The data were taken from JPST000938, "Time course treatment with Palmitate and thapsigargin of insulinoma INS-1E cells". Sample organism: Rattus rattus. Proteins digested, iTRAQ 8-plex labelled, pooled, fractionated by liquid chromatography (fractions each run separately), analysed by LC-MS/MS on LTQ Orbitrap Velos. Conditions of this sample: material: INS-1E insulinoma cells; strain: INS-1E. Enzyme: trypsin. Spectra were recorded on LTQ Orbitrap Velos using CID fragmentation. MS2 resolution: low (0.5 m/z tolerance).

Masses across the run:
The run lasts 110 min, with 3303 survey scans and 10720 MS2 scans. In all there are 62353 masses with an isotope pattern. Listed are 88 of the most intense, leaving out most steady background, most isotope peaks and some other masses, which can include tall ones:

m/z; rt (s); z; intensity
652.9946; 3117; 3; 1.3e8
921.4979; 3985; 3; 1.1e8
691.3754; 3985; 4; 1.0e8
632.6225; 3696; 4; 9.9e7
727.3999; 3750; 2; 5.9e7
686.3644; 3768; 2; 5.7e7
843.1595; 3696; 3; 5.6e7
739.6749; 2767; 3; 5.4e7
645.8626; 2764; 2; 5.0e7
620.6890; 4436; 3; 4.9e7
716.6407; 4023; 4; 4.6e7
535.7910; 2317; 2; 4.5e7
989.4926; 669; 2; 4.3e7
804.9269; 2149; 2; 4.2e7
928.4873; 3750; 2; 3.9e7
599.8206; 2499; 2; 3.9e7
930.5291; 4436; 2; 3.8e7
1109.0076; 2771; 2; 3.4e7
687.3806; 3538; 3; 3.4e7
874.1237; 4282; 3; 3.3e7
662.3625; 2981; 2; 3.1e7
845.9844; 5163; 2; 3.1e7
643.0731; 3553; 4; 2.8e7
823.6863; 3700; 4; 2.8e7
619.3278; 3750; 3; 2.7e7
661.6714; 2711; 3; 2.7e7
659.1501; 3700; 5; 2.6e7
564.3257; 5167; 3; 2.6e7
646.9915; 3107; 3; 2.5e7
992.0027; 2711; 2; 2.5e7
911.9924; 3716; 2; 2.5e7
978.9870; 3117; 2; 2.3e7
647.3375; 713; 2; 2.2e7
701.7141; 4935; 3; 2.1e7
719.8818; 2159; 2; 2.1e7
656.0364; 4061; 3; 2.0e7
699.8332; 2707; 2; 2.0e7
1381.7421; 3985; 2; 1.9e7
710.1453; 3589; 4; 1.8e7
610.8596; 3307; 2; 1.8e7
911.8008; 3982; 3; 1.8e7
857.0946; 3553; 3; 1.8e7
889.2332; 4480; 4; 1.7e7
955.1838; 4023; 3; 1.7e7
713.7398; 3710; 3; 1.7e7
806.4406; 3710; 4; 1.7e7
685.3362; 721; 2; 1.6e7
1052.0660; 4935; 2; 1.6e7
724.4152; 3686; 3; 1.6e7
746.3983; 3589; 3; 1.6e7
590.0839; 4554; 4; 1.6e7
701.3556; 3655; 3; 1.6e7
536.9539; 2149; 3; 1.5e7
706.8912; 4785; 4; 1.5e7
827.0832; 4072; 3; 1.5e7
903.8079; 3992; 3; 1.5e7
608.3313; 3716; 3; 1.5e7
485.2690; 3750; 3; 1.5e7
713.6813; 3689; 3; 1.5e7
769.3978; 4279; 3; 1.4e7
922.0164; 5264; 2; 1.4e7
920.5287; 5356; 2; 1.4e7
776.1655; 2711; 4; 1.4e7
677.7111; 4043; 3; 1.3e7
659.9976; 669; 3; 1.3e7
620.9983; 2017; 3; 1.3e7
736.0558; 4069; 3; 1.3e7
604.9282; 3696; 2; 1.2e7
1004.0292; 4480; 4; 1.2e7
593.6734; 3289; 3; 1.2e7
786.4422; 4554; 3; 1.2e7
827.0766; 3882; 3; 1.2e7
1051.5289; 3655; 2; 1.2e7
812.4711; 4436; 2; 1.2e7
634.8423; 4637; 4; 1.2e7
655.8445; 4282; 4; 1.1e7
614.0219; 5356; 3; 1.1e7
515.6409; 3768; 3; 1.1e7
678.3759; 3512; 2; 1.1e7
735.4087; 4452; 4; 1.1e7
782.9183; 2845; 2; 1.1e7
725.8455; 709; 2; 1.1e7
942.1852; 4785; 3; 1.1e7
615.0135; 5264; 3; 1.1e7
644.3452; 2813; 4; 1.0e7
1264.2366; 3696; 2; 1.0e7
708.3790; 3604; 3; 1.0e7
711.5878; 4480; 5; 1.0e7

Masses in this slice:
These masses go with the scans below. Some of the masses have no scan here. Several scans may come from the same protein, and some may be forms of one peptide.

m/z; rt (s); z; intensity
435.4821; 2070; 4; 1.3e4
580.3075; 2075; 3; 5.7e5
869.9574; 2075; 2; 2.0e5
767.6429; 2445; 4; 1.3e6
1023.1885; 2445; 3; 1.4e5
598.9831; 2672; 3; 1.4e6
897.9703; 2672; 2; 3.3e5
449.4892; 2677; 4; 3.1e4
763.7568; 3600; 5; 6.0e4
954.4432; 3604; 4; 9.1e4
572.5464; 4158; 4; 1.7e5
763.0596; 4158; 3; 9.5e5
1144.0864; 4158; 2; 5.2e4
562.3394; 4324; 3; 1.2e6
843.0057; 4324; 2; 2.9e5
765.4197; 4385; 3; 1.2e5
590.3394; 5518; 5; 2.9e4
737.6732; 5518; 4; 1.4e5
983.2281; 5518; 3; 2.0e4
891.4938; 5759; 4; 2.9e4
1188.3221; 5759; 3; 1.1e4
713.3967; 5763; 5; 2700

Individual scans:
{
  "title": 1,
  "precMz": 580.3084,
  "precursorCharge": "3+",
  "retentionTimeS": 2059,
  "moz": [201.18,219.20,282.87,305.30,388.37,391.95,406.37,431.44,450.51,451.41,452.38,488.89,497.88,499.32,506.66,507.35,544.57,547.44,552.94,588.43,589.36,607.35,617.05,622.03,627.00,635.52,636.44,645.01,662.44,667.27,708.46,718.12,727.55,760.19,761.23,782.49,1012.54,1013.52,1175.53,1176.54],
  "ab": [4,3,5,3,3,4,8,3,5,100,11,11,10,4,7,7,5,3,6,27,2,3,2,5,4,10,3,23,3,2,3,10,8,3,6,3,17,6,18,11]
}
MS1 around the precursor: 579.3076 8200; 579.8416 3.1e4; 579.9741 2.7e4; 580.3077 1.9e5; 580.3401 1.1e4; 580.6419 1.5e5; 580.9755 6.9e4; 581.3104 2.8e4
Matched peaks: 451.41 [y1 +K[iTRAQ8plex]] | 282.87 [y2²⁺ +L] | 727.55 [y3 +Y] | 552.94 [y6²⁺ +M[Oxidation]DD] | 617.05 [y7²⁺ +Q] | 406.37 [b1 +[iTRAQ8plex]-T] | 507.35 [b2 +T] | 635.52 [b3 +Q] | 782.49 [b4 +M[Oxidation]] | 391.95 [b4²⁺] | 1012.54 [b6 +DD] | 1175.53 [b7 +Y] | 588.43 [b7²⁺] | 645.01 [b8²⁺ +L] | 547.44 [y2-NH3] | 497.88 [b6-H2O²⁺] | 607.35 [a3] | 452.38 [y1 isotope] | 636.44 [b3 isotope] | 1013.52 [b6 isotope] | 1176.54 [b7 isotope]
Interpretation: [iTRAQ8plex]-TTQM[Oxidation]DDYLK[iTRAQ8plex]
Posterior probability: 0.99
Runners-up: none
Source protein: Villin-1 (Vil1, A6JVU7, Rattus norvegicus)

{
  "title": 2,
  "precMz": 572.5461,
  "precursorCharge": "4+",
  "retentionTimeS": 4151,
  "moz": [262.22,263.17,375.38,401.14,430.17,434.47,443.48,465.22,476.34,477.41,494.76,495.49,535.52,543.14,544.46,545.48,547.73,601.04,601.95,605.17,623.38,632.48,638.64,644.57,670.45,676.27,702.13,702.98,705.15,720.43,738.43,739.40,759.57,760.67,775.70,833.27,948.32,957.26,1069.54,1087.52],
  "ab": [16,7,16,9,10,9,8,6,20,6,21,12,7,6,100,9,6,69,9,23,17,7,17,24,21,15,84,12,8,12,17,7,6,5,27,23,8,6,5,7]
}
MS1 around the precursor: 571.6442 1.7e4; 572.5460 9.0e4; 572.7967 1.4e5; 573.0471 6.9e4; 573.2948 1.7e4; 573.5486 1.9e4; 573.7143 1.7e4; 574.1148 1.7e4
Matched peaks: 262.22 [y2 +SR] | 375.38 [y3 +L] | 623.38 [y5 +M[Oxidation]T] | 738.43 [y6 +D] | 443.48 [y7²⁺ +F] | 1087.52 [y9 +SD] | 494.76 [b7²⁺] | 644.57 [b10²⁺ +VIS] | 702.13 [b11²⁺ +D] | 775.70 [b12²⁺ +F] | 833.27 [b13²⁺ +D] | 957.26 [b15²⁺ +M[Oxidation]T] | 720.43 [y6-H2O] | 476.34 [y4 or b3] | 544.46 [y9²⁺ or b8²⁺] | 601.04 [y10²⁺ or b9²⁺] | 739.40 [y6 isotope]
Interpretation: [iTRAQ8plex]-GGGDRLQVISDFDM[Oxidation]TLSR
Posterior probability: 0.99
Runners-up: none
Source protein: 7-methylguanosine phosphate-specific 5'-nucleotidase (Nt5c3b, Q6AYP7, Rattus norvegicus)

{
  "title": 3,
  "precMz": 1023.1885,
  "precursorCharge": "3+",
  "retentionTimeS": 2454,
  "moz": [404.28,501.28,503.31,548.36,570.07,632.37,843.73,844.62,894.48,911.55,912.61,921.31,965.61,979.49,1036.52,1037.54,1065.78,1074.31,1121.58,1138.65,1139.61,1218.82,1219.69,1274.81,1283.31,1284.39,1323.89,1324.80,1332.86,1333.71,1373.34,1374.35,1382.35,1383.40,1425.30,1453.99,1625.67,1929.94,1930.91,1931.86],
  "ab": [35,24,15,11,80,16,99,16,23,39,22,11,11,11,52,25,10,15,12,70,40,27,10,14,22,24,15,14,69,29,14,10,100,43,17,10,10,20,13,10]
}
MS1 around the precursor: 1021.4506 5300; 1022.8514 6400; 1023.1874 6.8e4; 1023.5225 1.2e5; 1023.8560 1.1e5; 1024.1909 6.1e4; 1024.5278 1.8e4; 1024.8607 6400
Matched peaks: 501.28 [y4] | 911.55 [y8] | 1138.65 [y10 +AR] | 570.07 [y10²⁺] | 843.73 [y12²⁺ +K[iTRAQ8plex]D] | 1074.31 [y17²⁺] | 1218.82 [y19²⁺ +C[Carbamidomethyl]E] | 1283.31 [y20²⁺ +E] | 1332.86 [y21²⁺ +V] | 404.28 [b1 +[iTRAQ8plex]-V] | 503.31 [b2 +V] | 632.37 [b3 +E] | 1036.52 [b6 +C[Carbamidomethyl]ED] | 1929.94 [b12] | 965.61 [b12²⁺] | 1284.39 [b18²⁺] | 894.48 [y8-NH3] | 1121.58 [y10-NH3] | 1323.89 [y21-H2O²⁺] | 979.49 [y15-NH3²⁺ or y15-H2O²⁺] | 912.61 [y8 isotope] | 1037.54 [b6 isotope] | 1139.61 [y10 isotope] | 1930.91 [b12 isotope]
Interpretation: [iTRAQ8plex]-VVEC[Carbamidomethyl]EDGSSDK[iTRAQ8plex]DARPALETQPR
Posterior probability: 0.90
Runners-up: none
Source protein: Family with sequence similarity 169, member A (Fam169a, A0A8I6G2A6, Rattus norvegicus)

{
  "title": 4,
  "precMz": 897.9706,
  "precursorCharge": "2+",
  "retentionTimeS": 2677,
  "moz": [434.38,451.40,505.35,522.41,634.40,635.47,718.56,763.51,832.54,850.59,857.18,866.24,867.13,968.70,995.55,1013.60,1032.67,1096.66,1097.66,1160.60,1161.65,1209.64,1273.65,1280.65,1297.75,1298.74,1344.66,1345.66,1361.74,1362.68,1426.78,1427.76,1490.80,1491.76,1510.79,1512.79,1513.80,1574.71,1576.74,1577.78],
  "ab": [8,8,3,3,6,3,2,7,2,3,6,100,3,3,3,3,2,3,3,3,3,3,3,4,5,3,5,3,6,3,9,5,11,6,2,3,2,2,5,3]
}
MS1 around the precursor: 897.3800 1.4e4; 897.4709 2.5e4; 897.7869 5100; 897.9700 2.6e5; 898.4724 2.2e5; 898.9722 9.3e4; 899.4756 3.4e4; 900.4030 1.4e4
Matched peaks: 451.40 [y1 +K[iTRAQ8plex]] | 522.41 [y2 +A] | 635.47 [y3 +L] | 1032.67 [y6 +SYM[Oxidation]] | 1161.65 [y7 +E] | 1361.74 [y9 +AE] | 634.40 [b3 +[iTRAQ8plex]-EAE] | 763.51 [b4 +E] | 850.59 [b5 +S] | 1013.60 [b6 +Y] | 1160.60 [b7 +M[Oxidation]] | 1344.66 [b9 +LA] | 832.54 [b5-H2O] | 995.55 [b6-H2O] | 1345.66 [b9 isotope] | 1362.68 [y9 isotope]
Interpretation: [iTRAQ8plex]-EAEESYM[Oxidation]LAK[iTRAQ8plex]
Posterior probability: 0.99
Runners-up: none
Source protein: Protein O-mannosyl-transferase TMTC3 (Tmtc3, A6IG92, Rattus norvegicus)

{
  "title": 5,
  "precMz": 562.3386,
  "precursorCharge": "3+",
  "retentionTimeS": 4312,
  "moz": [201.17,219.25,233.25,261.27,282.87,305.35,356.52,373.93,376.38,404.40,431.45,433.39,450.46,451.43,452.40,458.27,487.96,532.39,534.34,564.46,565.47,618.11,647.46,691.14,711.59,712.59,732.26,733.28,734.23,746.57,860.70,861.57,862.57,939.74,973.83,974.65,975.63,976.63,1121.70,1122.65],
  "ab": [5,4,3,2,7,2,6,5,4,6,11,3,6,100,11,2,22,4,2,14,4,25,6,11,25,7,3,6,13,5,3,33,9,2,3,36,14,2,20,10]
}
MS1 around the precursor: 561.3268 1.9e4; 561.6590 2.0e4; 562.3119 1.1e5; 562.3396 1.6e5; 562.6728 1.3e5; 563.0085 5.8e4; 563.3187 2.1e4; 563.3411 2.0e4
Matched peaks: 451.43 [y1 +K[iTRAQ8plex]] | 564.46 [y2 +I] | 282.87 [y2²⁺] | 711.59 [y3 +F] | 356.52 [y3²⁺] | 939.74 [y5 +DL] | 404.40 [b1 +[iTRAQ8plex]-V] | 532.39 [b2 +Q] | 647.46 [b3 +D] | 746.57 [b4 +V] | 373.93 [b4²⁺] | 861.57 [b5 +D] | 431.45 [b5²⁺] | 974.65 [b6 +L] | 487.96 [b6²⁺] | 1121.70 [b7 +F] | 618.11 [b8²⁺ +I] | 433.39 [y1-H2O] | 376.38 [a1] | 452.40 [y1 isotope] | 565.47 [y2 isotope] | 712.59 [y3 isotope] | 862.57 [b5 isotope] | 975.63 [b6 isotope] | 1122.65 [b7 isotope]
Interpretation: [iTRAQ8plex]-VQDVDLFIK[iTRAQ8plex]
Posterior probability: 0.99
Runners-up: none
Source protein: O-phosphoseryl-tRNA(Sec) selenium transferase (Sepsecs, A6IJH3, Rattus norvegicus)

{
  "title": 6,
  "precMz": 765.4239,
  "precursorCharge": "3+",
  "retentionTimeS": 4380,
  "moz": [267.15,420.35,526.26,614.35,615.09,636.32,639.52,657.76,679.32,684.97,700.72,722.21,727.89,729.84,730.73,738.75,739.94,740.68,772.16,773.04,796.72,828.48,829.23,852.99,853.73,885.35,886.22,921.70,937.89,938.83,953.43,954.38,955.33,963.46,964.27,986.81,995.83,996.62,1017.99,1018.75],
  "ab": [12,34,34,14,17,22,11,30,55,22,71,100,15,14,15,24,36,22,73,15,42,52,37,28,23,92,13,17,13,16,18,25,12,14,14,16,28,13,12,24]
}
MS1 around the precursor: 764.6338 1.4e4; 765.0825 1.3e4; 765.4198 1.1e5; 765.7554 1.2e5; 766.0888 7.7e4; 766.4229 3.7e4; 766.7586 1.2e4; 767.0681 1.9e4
Matched peaks: 526.26 [y4] | 639.52 [y5 +I] | 954.38 [y8 +SDI] | 937.89 [y13²⁺] | 420.35 [b1 +[iTRAQ8plex]-D] | 614.35 [b5²⁺] | 772.16 [b8²⁺ +LSD] | 828.48 [b9²⁺ +I] | 885.35 [b10²⁺ +I] | 953.43 [b11²⁺ +H] | 636.32 [b11³⁺] | 1017.99 [b12²⁺ +E] | 679.32 [b12³⁺] | 955.33 [y8 isotope]
Interpretation: [iTRAQ8plex]-DM[Oxidation]VK[iTRAQ8plex]ELSDIIHEQI
Posterior probability: 0.80
Runners-up: [iTRAQ8plex]-DM[Oxidation]VK[iTRAQ8plex]ELSDIIHEQL [0.20]
Source protein: Dedicator of cytokinesis 11 (Dock11, A0A0G2JV16, Rattus norvegicus)

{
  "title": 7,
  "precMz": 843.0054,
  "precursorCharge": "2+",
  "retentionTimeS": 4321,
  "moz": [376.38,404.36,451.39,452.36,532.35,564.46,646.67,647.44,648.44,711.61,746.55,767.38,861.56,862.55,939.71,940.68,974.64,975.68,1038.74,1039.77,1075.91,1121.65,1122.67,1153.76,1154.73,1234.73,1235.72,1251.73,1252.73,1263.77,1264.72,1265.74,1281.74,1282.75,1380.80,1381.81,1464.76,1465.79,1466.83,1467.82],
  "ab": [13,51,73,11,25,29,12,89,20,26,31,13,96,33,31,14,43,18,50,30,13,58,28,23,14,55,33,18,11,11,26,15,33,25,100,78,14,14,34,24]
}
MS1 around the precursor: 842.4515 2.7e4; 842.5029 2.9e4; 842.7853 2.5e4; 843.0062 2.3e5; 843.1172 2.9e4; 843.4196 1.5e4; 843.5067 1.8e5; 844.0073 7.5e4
Same neutral mass as scan 5, at another charge and at about the same time. Shared peaks include that scan's b4, b5, b6, b7, y1, y2, y3 and y5.
Matched peaks: 451.39 [y1 +K[iTRAQ8plex]] | 564.46 [y2 +I] | 711.61 [y3 +F] | 939.71 [y5 +DL] | 1038.74 [y6 +V] | 1153.76 [y7 +D] | 1281.74 [y8 +Q] | 404.36 [b1 +[iTRAQ8plex]-V] | 532.35 [b2 +Q] | 647.44 [b3 +D] | 746.55 [b4 +V] | 861.56 [b5 +D] | 974.64 [b6 +L] | 1121.65 [b7 +F] | 1234.73 [b8 +I] | 1263.77 [y8-H2O] | 1264.72 [y8-NH3] | 376.38 [a1] | 452.36 [y1 isotope] | 648.44 [b3 isotope] | 862.55 [b5 isotope] | 940.68 [y5 isotope] | 975.68 [b6 isotope] | 1039.77 [y6 isotope] | 1122.67 [b7 isotope] | 1154.73 [y7 isotope] | 1235.72 [b8 isotope] | 1265.74 [y8-NH3 isotope] | 1282.75 [y8 isotope]
Interpretation: [iTRAQ8plex]-VQDVDLFIK[iTRAQ8plex]
Posterior probability: 0.99
Runners-up: none
Source protein: O-phosphoseryl-tRNA(Sec) selenium transferase (Sepsecs, A6IJH3, Rattus norvegicus)

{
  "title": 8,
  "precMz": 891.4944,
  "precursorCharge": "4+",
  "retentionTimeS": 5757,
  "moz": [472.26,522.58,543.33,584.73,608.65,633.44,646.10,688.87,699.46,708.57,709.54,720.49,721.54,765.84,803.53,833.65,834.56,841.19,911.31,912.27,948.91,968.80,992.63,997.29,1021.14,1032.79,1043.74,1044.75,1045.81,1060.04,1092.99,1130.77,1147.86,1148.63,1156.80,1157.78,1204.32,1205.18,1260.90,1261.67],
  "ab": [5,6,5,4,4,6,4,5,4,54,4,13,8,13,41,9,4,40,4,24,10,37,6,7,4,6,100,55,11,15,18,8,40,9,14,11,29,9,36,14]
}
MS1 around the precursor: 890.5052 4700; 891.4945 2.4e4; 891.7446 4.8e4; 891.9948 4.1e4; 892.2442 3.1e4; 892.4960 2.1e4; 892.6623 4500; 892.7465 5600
Matched peaks: 720.49 [y6] | 833.65 [y7 +L] | 1043.74 [y9 +PI] | 522.58 [y9²⁺] | 1156.80 [y10 +L] | 708.57 [b11²⁺] | 841.19 [b14²⁺ +PPA] | 912.27 [b16²⁺ +AA] | 968.80 [b17²⁺ +I] | 997.29 [b18²⁺ +G] | 1032.79 [b19²⁺ +A] | 1147.86 [b21²⁺ +DD] | 1204.32 [b22²⁺ +L] | 1260.90 [b23²⁺ +L] | 721.54 [y6 isotope] | 834.56 [y7 isotope] | 1044.75 [y9 isotope] | 1157.78 [y10 isotope]
Interpretation: [iTRAQ8plex]-AQEARPEGGSQPPAAAIGADDLLPILSFVVLR
Posterior probability: 0.90
Runners-up: none
Source protein: Similar to chromosome 16 open reading frame 7 (Predicted), isoform CRA_a (Vps9d1, A6IZX4, Rattus norvegicus)

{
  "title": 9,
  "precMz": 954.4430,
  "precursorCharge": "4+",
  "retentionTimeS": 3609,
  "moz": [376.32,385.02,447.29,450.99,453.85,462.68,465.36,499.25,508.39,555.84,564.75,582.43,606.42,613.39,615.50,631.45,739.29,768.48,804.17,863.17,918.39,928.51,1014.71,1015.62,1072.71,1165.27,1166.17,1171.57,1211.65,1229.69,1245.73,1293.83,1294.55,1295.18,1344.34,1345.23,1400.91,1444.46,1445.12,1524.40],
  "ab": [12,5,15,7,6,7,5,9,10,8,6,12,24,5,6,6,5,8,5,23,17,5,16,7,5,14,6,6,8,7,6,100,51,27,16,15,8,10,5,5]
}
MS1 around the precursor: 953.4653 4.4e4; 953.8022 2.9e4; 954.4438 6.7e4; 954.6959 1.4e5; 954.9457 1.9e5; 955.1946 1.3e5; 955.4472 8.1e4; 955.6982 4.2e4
Matched peaks: 582.43 [y5] | 804.17 [y15²⁺] | 1014.71 [y18²⁺ +YEE] | 1165.27 [y21²⁺ +GED] | 1293.83 [y23²⁺ +PC[Carbamidomethyl]] | 863.17 [y23³⁺] | 1344.34 [y24²⁺ +T] | 1400.91 [y25²⁺ +L] | 1444.46 [y26²⁺ +S] | 376.32 [b1 +[iTRAQ8plex]-A] | 447.29 [b2 +A] | 631.45 [b4 +PS] | 928.51 [b6 +HC[Carbamidomethyl]] | 564.75 [b8²⁺ +SL] | 1229.69 [b9 +T] | 615.50 [b9²⁺] | 613.39 [b4-H2O] | 1211.65 [b9-H2O] | 606.42 [b9-H2O²⁺] | 508.39 [y4-NH3 or b7²⁺]
Interpretation: [iTRAQ8plex]-AAPSHC[Carbamidomethyl]SLTPC[Carbamidomethyl]GEDYEEEGLELAPEADGRPPR
Posterior probability: 0.90
Runners-up: none
Source protein: Rho guanine nucleotide exchange factor 40 (Arhgef40, A0A8I5ZUE2, Rattus norvegicus)

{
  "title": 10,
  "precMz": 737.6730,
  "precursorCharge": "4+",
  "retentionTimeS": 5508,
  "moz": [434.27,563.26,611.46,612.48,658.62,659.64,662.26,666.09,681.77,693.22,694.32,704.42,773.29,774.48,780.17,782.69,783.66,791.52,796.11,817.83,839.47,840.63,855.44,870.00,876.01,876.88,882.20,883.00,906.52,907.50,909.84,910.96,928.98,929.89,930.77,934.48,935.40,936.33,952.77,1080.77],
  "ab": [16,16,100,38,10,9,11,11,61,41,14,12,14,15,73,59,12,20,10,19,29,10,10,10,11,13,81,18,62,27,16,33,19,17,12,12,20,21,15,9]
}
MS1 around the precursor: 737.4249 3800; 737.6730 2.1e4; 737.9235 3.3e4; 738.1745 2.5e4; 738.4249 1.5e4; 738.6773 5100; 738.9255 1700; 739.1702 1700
Matched peaks: 611.46 [y5] | 839.47 [y7 +ID] | 952.77 [y8 +I] | 693.22 [y9²⁺ +K[iTRAQ8plex]] | 681.77 [y14³⁺] | 796.11 [y17³⁺ +VED] | 434.27 [b1 +[iTRAQ8plex]-E] | 563.26 [b2 +E] | 662.26 [b3 +V] | 791.52 [b4 +E] | 906.52 [b5 +D] | 782.69 [b10²⁺] | 780.17 [b14³⁺] | 855.44 [b16³⁺ +LI] | 612.48 [y5 isotope] | 840.63 [y7 isotope] | 907.50 [b5 isotope]
Interpretation: [iTRAQ8plex]-EEVEDLC[Carbamidomethyl]RLDK[iTRAQ8plex]IIDLIIPR
Posterior probability: 0.99
Runners-up: none
Source protein: Delta-1-pyrroline-5-carboxylate synthase (Aldh18a1, A0A8I6AAN3, Rattus norvegicus)

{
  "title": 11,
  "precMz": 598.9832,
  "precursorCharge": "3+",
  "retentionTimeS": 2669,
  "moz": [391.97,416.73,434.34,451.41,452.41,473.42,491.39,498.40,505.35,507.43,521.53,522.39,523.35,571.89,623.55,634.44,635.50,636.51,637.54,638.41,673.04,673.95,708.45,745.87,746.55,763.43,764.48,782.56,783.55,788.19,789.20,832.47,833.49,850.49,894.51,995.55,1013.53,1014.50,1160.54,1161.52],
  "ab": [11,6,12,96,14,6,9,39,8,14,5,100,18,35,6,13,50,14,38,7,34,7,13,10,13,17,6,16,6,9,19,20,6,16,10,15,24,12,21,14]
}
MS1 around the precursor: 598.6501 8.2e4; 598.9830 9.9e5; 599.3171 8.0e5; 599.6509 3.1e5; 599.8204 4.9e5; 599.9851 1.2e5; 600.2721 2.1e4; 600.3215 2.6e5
The same neutral mass as scan 4, at another charge and at about the same time. The peaks in common include scan 4's b3, b4, b5, b6, b7, y1, y2 and y3.
Matched peaks: 451.41 [y1 +K[iTRAQ8plex]] | 522.39 [y2 +A] | 635.50 [y3 +L] | 782.56 [y4 +M[Oxidation]] | 391.97 [y4²⁺] | 473.42 [y5²⁺ +Y] | 434.34 [b1 +[iTRAQ8plex]-E] | 505.35 [b2 +A] | 634.44 [b3 +E] | 763.43 [b4 +E] | 850.49 [b5 +S] | 1013.53 [b6 +Y] | 507.43 [b6²⁺] | 1160.54 [b7 +M[Oxidation]] | 637.54 [b8²⁺ +L] | 673.04 [b9²⁺ +A] | 832.47 [b5-H2O] | 416.73 [b5-H2O²⁺] | 995.55 [b6-H2O] | 498.40 [b6-H2O²⁺] | 571.89 [b7-H2O²⁺] | 452.41 [y1 isotope] | 523.35 [y2 isotope] | 636.51 [y3 isotope] | 783.55 [y4 isotope] | 833.49 [b5-H2O isotope] | 1014.50 [b6 isotope] | 1161.52 [b7 isotope]
Interpretation: [iTRAQ8plex]-EAEESYM[Oxidation]LAK[iTRAQ8plex]
Posterior probability: 0.99
Runners-up: none
Source protein: Protein O-mannosyl-transferase TMTC3 (Tmtc3, A6IG92, Rattus norvegicus)

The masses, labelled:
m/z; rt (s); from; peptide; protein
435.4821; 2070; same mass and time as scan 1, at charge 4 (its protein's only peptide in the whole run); [iTRAQ8plex]-TTQM[Oxidation]DDYLK[iTRAQ8plex]; Vil1 (rests on one peptide)
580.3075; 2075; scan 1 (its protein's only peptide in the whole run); [iTRAQ8plex]-TTQM[Oxidation]DDYLK[iTRAQ8plex]; Vil1 (rests on one peptide)
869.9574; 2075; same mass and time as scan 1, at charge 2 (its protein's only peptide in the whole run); [iTRAQ8plex]-TTQM[Oxidation]DDYLK[iTRAQ8plex]; Vil1 (rests on one peptide)
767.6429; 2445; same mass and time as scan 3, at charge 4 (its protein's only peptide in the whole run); [iTRAQ8plex]-VVEC[Carbamidomethyl]EDGSSDK[iTRAQ8plex]DARPALETQPR; Fam169a (rests on one peptide)
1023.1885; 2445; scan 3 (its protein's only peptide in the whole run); [iTRAQ8plex]-VVEC[Carbamidomethyl]EDGSSDK[iTRAQ8plex]DARPALETQPR; Fam169a (rests on one peptide)
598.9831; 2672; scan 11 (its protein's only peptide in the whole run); [iTRAQ8plex]-EAEESYM[Oxidation]LAK[iTRAQ8plex]; Tmtc3 (rests on one peptide)
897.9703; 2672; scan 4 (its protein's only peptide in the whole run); [iTRAQ8plex]-EAEESYM[Oxidation]LAK[iTRAQ8plex]; Tmtc3 (rests on one peptide)
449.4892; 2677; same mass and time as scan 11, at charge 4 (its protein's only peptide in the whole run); [iTRAQ8plex]-EAEESYM[Oxidation]LAK[iTRAQ8plex]; Tmtc3 (rests on one peptide)
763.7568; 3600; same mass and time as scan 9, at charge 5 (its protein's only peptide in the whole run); [iTRAQ8plex]-AAPSHC[Carbamidomethyl]SLTPC[Carbamidomethyl]GEDYEEEGLELAPEADGRPPR; Arhgef40 (rests on one peptide)
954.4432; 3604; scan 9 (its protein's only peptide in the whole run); [iTRAQ8plex]-AAPSHC[Carbamidomethyl]SLTPC[Carbamidomethyl]GEDYEEEGLELAPEADGRPPR; Arhgef40 (rests on one peptide)
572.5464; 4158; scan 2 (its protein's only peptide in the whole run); [iTRAQ8plex]-GGGDRLQVISDFDM[Oxidation]TLSR; Nt5c3b (rests on one peptide)
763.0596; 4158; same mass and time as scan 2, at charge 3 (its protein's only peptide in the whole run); [iTRAQ8plex]-GGGDRLQVISDFDM[Oxidation]TLSR; Nt5c3b (rests on one peptide)
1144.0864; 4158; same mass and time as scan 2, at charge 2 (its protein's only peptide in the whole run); [iTRAQ8plex]-GGGDRLQVISDFDM[Oxidation]TLSR; Nt5c3b (rests on one peptide)
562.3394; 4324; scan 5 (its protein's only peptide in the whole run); [iTRAQ8plex]-VQDVDLFIK[iTRAQ8plex]; Sepsecs (rests on one peptide)
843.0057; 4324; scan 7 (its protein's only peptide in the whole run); [iTRAQ8plex]-VQDVDLFIK[iTRAQ8plex]; Sepsecs (rests on one peptide)
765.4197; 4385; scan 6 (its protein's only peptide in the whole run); [iTRAQ8plex]-DM[Oxidation]VK[iTRAQ8plex]ELSDIIHEQI (I or L uncertain); Dock11 (rests on one peptide)
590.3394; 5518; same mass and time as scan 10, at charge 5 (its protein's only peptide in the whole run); [iTRAQ8plex]-EEVEDLC[Carbamidomethyl]RLDK[iTRAQ8plex]IIDLIIPR; Aldh18a1 (rests on one peptide)
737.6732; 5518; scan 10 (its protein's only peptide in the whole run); [iTRAQ8plex]-EEVEDLC[Carbamidomethyl]RLDK[iTRAQ8plex]IIDLIIPR; Aldh18a1 (rests on one peptide)
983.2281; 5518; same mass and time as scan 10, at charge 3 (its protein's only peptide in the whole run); [iTRAQ8plex]-EEVEDLC[Carbamidomethyl]RLDK[iTRAQ8plex]IIDLIIPR; Aldh18a1 (rests on one peptide)
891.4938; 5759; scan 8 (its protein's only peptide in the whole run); [iTRAQ8plex]-AQEARPEGGSQPPAAAIGADDLLPILSFVVLR; Vps9d1 (rests on one peptide)
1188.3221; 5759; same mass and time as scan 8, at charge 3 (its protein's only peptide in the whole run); [iTRAQ8plex]-AQEARPEGGSQPPAAAIGADDLLPILSFVVLR; Vps9d1 (rests on one peptide)
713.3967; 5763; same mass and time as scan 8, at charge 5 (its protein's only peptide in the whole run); [iTRAQ8plex]-AQEARPEGGSQPPAAAIGADDLLPILSFVVLR; Vps9d1 (rests on one peptide)